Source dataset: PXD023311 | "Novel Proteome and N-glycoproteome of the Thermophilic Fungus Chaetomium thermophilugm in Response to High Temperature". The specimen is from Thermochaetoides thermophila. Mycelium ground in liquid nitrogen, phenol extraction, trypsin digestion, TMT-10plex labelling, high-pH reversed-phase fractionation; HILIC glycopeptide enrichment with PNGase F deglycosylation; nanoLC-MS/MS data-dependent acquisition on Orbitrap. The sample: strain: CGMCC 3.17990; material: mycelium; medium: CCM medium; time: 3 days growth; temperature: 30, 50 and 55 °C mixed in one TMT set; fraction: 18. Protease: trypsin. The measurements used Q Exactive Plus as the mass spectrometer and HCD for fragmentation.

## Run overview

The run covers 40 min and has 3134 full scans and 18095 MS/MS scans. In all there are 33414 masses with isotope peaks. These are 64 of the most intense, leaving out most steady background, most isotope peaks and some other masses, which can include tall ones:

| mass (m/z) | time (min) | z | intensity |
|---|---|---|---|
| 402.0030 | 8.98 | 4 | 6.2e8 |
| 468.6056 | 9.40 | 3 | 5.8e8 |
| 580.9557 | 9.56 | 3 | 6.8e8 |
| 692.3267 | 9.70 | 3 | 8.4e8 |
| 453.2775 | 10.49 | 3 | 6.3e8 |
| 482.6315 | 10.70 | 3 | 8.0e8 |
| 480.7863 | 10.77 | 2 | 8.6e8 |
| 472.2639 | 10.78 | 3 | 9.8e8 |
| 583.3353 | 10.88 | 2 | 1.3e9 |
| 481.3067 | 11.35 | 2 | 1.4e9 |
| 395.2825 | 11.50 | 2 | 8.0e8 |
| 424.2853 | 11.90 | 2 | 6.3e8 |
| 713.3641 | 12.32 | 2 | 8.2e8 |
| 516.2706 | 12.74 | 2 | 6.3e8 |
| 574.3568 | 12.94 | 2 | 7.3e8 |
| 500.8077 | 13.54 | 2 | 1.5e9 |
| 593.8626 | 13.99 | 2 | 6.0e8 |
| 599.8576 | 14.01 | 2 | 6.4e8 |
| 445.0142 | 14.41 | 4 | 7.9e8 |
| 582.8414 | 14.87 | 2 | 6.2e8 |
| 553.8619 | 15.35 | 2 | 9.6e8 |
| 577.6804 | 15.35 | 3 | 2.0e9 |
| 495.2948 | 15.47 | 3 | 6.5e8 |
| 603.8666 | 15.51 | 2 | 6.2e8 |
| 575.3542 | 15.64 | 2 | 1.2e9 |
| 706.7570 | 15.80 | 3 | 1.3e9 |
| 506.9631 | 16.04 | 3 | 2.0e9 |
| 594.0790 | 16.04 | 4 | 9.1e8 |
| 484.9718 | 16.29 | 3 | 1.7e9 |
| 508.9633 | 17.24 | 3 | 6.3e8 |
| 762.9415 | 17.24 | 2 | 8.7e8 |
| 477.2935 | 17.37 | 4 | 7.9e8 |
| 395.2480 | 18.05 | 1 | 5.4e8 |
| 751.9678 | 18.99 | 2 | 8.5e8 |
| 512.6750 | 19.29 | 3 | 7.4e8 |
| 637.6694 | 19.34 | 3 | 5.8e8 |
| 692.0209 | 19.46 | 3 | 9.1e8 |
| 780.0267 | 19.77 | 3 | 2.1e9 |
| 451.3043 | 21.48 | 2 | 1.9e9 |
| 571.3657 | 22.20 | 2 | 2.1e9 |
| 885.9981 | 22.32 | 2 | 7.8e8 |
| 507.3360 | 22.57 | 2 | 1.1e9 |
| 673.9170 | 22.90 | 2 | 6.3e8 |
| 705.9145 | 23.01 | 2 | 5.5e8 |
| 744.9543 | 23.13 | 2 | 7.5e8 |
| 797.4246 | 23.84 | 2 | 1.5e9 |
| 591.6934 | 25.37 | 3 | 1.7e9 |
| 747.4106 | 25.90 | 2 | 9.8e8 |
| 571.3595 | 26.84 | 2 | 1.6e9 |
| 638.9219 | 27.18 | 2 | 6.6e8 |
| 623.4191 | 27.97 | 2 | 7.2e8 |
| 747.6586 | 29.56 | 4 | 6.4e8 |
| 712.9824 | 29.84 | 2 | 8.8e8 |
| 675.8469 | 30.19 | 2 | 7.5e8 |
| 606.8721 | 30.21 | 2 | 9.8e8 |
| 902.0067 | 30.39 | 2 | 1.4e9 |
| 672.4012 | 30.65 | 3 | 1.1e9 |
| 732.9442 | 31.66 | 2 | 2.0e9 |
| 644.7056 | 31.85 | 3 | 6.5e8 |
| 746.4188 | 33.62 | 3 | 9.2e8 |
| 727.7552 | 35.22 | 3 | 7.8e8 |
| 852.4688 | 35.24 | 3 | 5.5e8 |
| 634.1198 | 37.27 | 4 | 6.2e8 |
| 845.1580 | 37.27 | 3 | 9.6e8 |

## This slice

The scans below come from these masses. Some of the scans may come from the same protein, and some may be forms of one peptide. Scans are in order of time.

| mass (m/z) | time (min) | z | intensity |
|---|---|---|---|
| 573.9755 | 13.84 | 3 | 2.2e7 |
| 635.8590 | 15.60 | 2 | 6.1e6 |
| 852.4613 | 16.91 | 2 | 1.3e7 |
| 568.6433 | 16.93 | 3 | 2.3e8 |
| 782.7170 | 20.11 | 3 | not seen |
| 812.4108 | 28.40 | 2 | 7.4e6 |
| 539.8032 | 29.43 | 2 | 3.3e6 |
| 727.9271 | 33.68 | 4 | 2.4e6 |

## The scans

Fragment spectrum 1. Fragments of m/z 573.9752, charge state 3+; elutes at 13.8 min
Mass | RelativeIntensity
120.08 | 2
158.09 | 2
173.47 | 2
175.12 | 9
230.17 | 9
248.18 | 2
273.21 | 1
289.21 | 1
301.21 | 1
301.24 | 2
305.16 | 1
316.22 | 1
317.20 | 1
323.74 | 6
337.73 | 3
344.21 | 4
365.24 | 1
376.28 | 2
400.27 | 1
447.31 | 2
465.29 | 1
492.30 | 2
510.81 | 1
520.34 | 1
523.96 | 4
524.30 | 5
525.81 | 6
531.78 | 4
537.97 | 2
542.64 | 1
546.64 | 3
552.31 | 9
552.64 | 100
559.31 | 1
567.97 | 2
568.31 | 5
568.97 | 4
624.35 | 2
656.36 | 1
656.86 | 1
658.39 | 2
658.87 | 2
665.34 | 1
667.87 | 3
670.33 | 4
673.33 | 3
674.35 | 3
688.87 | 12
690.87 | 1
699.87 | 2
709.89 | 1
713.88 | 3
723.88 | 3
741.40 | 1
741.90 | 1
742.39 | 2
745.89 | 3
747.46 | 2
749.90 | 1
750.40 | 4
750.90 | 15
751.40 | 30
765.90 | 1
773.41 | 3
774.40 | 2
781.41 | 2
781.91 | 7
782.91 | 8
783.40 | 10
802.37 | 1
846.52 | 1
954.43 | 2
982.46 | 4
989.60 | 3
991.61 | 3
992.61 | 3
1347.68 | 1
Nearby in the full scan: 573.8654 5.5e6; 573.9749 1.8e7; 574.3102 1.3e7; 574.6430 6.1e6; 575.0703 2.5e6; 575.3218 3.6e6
Rank 1: (tmt)-SK(tmt)PM(ox)EYTSFR
Probability correct: 90%
From: Indoleamine 2,3-dioxygenase-like protein (CTHT_0051700, G0SDG5, Chaetomium thermophilum)
Peak assignments:
precursor-CH4SO+++ 552.64
y1 175.12
cleaved tag 230.17
precursor-H2O+++ iso1 568.31
b5++ 524.30
y8-CH4SO 982.46
b2++ 337.73
y5 673.33
precursor-H2O+++ 567.97
y1-NH3 158.09
imm F 120.08
b8++ 699.87
y6 802.37
b8-H2O++ 690.87
a1 289.21
y2-NH3 305.16
b7++ iso1 656.86
b7++ 656.36
b1 317.20

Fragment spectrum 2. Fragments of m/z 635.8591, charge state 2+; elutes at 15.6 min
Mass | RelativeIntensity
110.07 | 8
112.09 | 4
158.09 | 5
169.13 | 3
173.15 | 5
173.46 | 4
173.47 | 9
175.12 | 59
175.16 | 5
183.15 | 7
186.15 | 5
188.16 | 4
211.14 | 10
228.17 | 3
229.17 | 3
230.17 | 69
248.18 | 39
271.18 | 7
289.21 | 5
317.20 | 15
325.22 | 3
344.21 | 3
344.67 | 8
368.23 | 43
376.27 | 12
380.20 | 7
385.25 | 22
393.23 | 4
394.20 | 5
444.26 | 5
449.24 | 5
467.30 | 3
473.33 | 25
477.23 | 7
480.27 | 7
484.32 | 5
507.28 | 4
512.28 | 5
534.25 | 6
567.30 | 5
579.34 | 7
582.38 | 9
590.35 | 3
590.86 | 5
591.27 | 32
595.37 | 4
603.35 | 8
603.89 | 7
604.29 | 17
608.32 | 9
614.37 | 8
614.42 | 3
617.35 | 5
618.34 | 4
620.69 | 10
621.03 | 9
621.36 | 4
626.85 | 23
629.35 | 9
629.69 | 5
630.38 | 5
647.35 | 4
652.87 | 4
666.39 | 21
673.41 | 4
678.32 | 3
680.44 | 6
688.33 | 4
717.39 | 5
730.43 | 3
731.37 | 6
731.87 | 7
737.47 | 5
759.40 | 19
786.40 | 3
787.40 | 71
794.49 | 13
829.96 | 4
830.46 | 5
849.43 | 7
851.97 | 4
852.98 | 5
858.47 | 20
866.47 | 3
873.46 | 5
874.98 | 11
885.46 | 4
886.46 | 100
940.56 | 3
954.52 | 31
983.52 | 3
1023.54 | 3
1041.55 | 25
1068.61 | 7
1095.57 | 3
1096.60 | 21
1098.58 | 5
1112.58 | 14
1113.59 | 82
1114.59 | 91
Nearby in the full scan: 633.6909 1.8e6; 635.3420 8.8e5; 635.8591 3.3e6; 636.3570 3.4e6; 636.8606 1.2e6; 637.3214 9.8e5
Rank 1: (tmt)-SC(cam)GGPVVPLR
Probability correct: 99%
From: Uncharacterized protein (CTHT_0065420, G0SG85, Chaetomium thermophilum)
Peak assignments:
b7 886.46
b6 787.40
cleaved tag 230.17
y1 175.12
y3-NH3 368.23
b4 591.27
y9 954.52
precursor-H2O++ 626.85
y3 385.25
b9 1096.60
a7 858.47
a6 759.40
b1 317.20
y8 794.49
y2-NH3 271.18
a9 1068.61
b2 477.23
y6 680.44
b3 534.25
a1 289.21
a2 449.24
y4 484.32
y1-NH3 158.09
y7 737.47
b5 688.33
imm R-NH3 112.09
b8 983.52
y4-NH3 467.30

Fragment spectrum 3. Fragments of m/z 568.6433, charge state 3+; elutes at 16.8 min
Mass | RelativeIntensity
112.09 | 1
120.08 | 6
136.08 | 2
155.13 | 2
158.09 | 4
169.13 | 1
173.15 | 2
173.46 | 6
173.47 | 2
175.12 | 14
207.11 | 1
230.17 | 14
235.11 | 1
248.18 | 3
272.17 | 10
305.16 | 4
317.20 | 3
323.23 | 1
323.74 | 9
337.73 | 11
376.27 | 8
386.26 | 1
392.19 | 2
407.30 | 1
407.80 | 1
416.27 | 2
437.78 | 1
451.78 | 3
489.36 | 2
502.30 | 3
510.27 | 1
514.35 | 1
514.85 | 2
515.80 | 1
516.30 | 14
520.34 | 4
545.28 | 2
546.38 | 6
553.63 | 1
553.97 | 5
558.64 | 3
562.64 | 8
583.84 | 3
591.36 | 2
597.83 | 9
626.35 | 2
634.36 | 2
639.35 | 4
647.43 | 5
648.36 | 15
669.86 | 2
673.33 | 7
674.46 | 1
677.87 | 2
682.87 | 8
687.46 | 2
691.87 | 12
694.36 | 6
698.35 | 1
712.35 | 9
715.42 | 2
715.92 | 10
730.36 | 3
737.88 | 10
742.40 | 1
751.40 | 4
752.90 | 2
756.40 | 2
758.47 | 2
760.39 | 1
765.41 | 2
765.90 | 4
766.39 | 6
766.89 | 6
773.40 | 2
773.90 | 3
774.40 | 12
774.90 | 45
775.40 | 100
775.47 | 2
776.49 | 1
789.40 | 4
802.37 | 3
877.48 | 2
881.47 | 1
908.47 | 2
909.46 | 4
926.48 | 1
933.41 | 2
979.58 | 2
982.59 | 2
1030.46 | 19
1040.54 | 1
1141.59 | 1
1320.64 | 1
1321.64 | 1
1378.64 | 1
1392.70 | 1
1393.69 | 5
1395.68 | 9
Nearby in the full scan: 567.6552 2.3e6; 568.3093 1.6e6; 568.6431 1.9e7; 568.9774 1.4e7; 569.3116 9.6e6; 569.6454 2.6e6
Compared with scan 1, this peptide measures about 16.00 Da lighter. Shared peaks include scan 1's b1, b2++, y1, y5 and y6. Moved by the same mass, divided by the ion's charge: scan 1's b5++ to 516.30, b7++ to 648.36, b8++ to 691.87.
Rank 1: (tmt)-SK(tmt)PMEYTSFR
Probability correct: 99%
From: Indoleamine 2,3-dioxygenase-like protein (CTHT_0051700, G0SDG5, Chaetomium thermophilum)
Peak assignments:
y8 1030.46
b7++ 648.36
y1 175.12
b5++ 516.30
cleaved tag 230.17
b8++ 691.87
b2++ 337.73
b6++ 597.83
b8-H2O++ 682.87
precursor-H2O+++ 562.64
y5 673.33
imm F 120.08
y9++ 694.36
b7-H2O++ 639.35
y1-NH3 158.09
y2-NH3 305.16
y6 802.37
b4++ 451.78
b1 317.20
b9++ 765.41
imm Y 136.08
b9-H2O++ 756.40
y3-NH3 392.19
y7 933.41
b3++ 386.26
imm R-NH3 112.09
b2 674.46
y4 510.27

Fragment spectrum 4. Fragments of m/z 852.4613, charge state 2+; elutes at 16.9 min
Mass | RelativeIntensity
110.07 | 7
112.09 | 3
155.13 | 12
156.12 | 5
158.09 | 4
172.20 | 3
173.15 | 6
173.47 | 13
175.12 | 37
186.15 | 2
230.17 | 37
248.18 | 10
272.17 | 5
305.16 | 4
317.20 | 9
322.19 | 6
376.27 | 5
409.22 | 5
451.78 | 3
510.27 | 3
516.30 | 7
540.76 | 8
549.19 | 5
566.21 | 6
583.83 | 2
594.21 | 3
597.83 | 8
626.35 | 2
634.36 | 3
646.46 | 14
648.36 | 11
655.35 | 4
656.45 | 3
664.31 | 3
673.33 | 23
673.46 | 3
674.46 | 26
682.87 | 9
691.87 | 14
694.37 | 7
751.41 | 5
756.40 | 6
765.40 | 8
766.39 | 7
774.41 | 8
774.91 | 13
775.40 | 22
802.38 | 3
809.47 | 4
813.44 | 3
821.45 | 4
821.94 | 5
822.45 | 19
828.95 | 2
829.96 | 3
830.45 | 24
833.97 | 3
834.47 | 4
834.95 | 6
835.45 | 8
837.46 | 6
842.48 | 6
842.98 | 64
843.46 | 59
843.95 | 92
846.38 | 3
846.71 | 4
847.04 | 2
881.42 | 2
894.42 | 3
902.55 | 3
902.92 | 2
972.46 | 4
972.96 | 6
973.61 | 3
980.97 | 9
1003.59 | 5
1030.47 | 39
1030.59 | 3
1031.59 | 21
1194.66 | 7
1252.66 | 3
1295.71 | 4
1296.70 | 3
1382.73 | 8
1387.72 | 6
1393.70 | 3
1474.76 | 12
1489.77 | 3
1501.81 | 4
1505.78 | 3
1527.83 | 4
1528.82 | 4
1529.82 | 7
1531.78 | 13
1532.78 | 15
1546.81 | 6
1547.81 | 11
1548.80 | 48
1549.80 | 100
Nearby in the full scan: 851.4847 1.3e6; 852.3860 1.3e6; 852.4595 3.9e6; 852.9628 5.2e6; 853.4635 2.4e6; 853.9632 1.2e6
Same neutral mass as scan 3, at another charge and at about the same time. Recurring here: that scan's b8++, b9++, y1, y4, y5, y6, y8 and y9++.
Rank 1: (tmt)-SK(tmt)PMEYTSFR
Probability correct: 99%
From: Indoleamine 2,3-dioxygenase-like protein (CTHT_0051700, G0SDG5, Chaetomium thermophilum)
Peak assignments:
precursor-NH3++ 843.95
precursor-H2O++ 843.46
y8 1030.47
y1 175.12
cleaved tag 230.17
b2 674.46
y5 673.33
b5 1031.59
a2 646.46
b8++ 691.87
b7++ 648.36
b1 317.20
b8-H2O++ 682.87
b6++ 597.83
b9++ 765.40
b8 1382.73
b6 1194.66
b5++ 516.30
y9++ 694.37
b9 1529.82
b9-H2O++ 756.40
y2 322.19
y9 1387.72
a5 1003.59
y3 409.22
y2-NH3 305.16
b7 1295.71
y1-NH3 158.09
a9 1501.81
b2-H2O 656.45
imm R-NH3 112.09
b4 902.55
y6 802.38
y4 510.27

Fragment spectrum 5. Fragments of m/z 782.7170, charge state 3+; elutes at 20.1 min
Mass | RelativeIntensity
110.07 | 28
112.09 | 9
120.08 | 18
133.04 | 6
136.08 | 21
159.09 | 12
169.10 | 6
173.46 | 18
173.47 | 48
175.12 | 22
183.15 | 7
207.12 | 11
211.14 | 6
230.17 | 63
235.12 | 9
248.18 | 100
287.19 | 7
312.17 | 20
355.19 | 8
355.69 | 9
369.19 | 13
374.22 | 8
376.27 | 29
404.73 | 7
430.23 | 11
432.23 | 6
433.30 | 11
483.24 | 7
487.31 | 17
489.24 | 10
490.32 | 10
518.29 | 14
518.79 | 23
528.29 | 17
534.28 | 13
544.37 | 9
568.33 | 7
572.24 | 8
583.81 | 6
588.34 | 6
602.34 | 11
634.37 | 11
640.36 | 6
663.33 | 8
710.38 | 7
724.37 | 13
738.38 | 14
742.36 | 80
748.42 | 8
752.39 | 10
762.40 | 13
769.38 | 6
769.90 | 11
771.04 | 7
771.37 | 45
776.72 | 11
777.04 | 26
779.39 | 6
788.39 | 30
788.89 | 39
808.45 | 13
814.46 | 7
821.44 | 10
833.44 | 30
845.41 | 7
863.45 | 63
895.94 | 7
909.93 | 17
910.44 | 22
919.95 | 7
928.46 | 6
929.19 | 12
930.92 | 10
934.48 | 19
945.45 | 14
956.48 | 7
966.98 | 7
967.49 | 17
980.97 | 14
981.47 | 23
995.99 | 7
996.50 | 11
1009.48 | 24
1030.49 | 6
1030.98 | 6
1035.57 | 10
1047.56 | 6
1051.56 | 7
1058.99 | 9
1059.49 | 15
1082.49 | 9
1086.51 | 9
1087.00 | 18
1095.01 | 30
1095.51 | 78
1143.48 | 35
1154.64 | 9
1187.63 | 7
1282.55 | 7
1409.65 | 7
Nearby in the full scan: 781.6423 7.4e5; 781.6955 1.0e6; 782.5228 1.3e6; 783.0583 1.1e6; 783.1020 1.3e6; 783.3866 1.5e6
Rank 1: (tmt)-GSLFNDAIRPC(cam)DNEAAGPGR
Probability correct: 99%
From: Uncharacterized protein (CTHT_0065420, G0SG85, Chaetomium thermophilum)
Peak assignments:
y14++ 742.36
cleaved tag 230.17
b6 863.45
y8 771.37
b12++ iso1 788.89
y11 1143.48
b12++ 788.39
precursor-NH3+++ 777.04
b17++ 1009.48
b16++ iso1 981.47
b14++ iso1 910.44
y1 175.12
y3-NH3 312.17
b7 934.48
imm F 120.08
b19++ iso1 1087.00
b14++ 909.93
y6 528.29
b3 487.31
b16++ 980.97
b15++ 945.45
y4-NH3 369.19
b4 634.37
precursor-H2O+++ 776.72
b9++ 602.34
b19++ 1086.51
imm R-NH3 112.09
b5 748.42
b2 374.22
y11++ 572.24
b1 287.19
y12-NH3 1282.55
b13++ 845.41
b12-H2O++ 779.39
b8 1047.56
y19++ 1030.49
imm C(cam) 133.04

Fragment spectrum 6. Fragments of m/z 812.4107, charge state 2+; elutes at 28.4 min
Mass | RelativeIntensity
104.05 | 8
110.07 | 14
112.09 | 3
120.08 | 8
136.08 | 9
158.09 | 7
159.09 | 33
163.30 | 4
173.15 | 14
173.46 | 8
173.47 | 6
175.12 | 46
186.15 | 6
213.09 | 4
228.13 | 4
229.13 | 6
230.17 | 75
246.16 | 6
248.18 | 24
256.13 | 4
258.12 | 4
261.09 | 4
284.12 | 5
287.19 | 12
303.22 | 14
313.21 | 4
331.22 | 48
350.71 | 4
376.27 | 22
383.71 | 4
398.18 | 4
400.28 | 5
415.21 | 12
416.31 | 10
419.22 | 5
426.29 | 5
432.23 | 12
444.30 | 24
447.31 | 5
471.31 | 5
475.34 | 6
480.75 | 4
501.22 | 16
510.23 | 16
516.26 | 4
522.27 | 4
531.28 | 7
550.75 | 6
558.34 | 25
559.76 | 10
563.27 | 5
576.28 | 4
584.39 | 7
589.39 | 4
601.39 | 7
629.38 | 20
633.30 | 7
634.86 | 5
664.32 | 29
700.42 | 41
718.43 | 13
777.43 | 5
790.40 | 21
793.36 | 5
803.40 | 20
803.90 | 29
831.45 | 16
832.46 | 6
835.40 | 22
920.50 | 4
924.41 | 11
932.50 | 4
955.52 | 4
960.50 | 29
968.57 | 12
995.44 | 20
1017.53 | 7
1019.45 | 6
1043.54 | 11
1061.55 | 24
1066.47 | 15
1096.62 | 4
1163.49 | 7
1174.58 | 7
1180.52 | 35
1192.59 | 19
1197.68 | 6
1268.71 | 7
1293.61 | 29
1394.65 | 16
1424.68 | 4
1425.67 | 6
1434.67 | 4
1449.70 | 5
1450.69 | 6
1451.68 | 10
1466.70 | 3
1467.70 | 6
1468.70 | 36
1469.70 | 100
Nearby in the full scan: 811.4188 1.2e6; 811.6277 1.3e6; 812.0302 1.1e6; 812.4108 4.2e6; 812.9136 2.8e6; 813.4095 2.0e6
Rank 1: (tmt)-TINAAMETMWAR
Probability correct: 99%
From: Indoleamine 2,3-dioxygenase-like protein (CTHT_0051700, G0SDG5, Chaetomium thermophilum)
Peak assignments:
cleaved tag 230.17
b1 331.22
y1 175.12
b5 700.42
y10 1180.52
imm W 159.09
b7 960.50
y5 664.32
y11 1293.61
precursor-NH3++ 803.90
b3 558.34
b2 444.30
b8 1061.55
precursor-H2O++ 803.40
y8 995.44
b4 629.38
b9 1192.59
y9 1066.47
a1 303.22
y3-NH3 415.21
b8-H2O 1043.54
y7 924.41
a2 416.31
imm M 104.05
y1-NH3 158.09
a4 601.39
y10-NH3 1163.49
b9-H2O 1174.58
y2-NH3 229.13
y2 246.16
y6 793.36
y4 563.27
b11 1449.70
b2-H2O 426.29
int. IN 228.13
int. WA 258.12
int. ME 261.09
imm R-NH3 112.09

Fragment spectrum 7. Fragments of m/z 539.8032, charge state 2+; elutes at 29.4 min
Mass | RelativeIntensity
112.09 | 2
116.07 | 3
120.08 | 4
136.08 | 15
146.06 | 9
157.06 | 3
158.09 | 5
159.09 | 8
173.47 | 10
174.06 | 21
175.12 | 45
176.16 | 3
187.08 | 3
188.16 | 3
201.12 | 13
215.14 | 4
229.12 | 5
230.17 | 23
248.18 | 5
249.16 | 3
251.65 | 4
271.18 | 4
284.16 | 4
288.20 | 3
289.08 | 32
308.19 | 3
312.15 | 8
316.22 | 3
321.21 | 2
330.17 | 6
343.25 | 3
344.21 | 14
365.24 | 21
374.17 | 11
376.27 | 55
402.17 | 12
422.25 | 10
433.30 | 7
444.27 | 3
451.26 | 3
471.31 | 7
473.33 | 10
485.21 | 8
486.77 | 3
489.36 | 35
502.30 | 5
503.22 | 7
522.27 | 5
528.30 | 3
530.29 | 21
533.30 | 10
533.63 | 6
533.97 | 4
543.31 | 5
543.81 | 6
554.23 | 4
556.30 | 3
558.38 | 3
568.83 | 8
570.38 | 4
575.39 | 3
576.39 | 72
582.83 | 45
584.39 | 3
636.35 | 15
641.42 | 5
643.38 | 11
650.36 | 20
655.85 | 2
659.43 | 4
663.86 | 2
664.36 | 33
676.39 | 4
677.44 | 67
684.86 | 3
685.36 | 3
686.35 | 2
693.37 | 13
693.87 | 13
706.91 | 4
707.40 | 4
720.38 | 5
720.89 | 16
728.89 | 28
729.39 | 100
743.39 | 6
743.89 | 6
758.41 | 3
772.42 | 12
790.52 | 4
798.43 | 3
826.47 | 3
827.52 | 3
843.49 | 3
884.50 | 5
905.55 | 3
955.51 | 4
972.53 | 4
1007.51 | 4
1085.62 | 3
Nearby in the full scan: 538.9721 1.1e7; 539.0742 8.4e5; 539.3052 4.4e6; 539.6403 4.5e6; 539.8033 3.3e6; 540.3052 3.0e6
Rank 1: (ac)-MDLTSLK(tmt)
Probability correct: 99%
From: ENTH domain-containing protein (CTHT_0055380, G0SBZ9, Chaetomium thermophilum)
Peak assignments:
y3 576.39
y4 677.44
y1 376.27
y2 489.36
b2 289.08
cleaved tag 230.17
b1 174.06
b3 402.17
a3 374.17
a1 146.06
int. DLT-H2O 312.15
b4-H2O 485.21
b4 503.22
int. DLT 330.17
y5 790.52
y4-H2O 659.43
y6 905.55
y6-H2O++ 444.27
y3-H2O 558.38

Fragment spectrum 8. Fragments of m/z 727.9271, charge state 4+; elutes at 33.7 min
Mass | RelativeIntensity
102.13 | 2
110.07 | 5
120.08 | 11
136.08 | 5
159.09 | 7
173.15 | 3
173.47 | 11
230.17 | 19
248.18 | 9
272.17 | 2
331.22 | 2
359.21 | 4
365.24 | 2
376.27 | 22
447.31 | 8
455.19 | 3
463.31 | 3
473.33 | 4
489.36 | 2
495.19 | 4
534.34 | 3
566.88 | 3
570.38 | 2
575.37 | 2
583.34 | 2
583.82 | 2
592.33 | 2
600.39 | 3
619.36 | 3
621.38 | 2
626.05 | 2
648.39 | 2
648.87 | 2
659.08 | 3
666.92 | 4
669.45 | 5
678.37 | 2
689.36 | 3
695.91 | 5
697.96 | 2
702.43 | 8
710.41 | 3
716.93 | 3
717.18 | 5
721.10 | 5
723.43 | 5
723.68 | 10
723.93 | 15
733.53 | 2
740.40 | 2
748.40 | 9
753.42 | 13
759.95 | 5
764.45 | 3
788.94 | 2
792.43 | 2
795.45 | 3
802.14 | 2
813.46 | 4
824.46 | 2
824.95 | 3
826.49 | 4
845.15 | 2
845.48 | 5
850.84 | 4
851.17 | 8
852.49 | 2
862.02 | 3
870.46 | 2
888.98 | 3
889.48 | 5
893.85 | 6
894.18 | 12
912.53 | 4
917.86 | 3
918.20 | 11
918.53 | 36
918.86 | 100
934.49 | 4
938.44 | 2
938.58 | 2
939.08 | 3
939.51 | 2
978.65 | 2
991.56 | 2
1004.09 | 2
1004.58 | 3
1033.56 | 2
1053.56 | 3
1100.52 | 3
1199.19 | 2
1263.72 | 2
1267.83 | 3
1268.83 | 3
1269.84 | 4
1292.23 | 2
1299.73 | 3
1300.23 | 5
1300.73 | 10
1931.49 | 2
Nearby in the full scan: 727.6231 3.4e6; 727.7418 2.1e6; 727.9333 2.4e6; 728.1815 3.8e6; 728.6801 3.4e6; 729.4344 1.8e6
Rank 1: (tmt)-EFLEWVK(tmt)DAAETANLK(tmt)K(tmt)
Probability correct: 99%
From: Indoleamine 2,3-dioxygenase-like protein (CTHT_0051700, G0SDG5, Chaetomium thermophilum)
Peak assignments:
y1 376.27
cleaved tag 230.17
precursor-NH3++++ iso1 723.93
b8++ 753.42
imm F 120.08
precursor-NH3++++ 723.68
b4 748.40
y9++ 702.43
y16+++ iso1 851.17
imm W 159.09
y10++ 759.95
y13+++ 721.10
precursor-H2O++++ 723.43
b7++ 695.91
b11++ iso1 889.48
b16+++ iso1 845.48
b1 359.21
y16+++ 850.84
b5 934.49
y8++ 666.92
y6++ 566.88
y12+++ 659.08
b3 619.36
y11++ iso1 939.08
b11++ 888.98
b10++ iso1 824.95
b6 1033.56
b16+++ 845.15
b9++ 788.94
y2 733.53
a1 331.22
b10++ 824.46
y11+++ 626.05
b12++ 939.51
y11++ 938.58

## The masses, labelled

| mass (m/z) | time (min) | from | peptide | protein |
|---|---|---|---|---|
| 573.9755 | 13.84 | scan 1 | (tmt)-SK(tmt)PM(ox)EYTSFR | Indoleamine 2,3-dioxygenase-like protein (G0SDG5) |
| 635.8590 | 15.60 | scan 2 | (tmt)-SC(cam)GGPVVPLR | Uncharacterized protein (G0SG85) |
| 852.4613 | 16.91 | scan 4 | (tmt)-SK(tmt)PMEYTSFR | Indoleamine 2,3-dioxygenase-like protein (G0SDG5) |
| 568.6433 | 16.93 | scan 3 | (tmt)-SK(tmt)PMEYTSFR | Indoleamine 2,3-dioxygenase-like protein (G0SDG5) |
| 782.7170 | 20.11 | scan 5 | (tmt)-GSLFNDAIRPC(cam)DNEAAGPGR | Uncharacterized protein (G0SG85) |
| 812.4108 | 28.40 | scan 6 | (tmt)-TINAAMETMWAR | Indoleamine 2,3-dioxygenase-like protein (G0SDG5) |
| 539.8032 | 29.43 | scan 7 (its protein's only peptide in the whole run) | (ac)-MDLTSLK(tmt) | ENTH domain-containing protein (G0SBZ9) (rests on one peptide) |
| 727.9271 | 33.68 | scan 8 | (tmt)-EFLEWVK(tmt)DAAETANLK(tmt)K(tmt) | Indoleamine 2,3-dioxygenase-like protein (G0SDG5) |

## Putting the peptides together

- Scans 1, 3, 4, 6 and 8: 3 peptides of Indoleamine 2,3-dioxygenase-like protein (CTHT_0051700, G0SDG5, Chaetomium thermophilum). These scans cover residues 248-269 and 344-360 of its 477 residues.
- Scans 2 and 5: 2 peptides of Uncharacterized protein (CTHT_0065420, G0SG85, Chaetomium thermophilum). These scans cover residues 43-62 and 137-146 of its 1027 residues.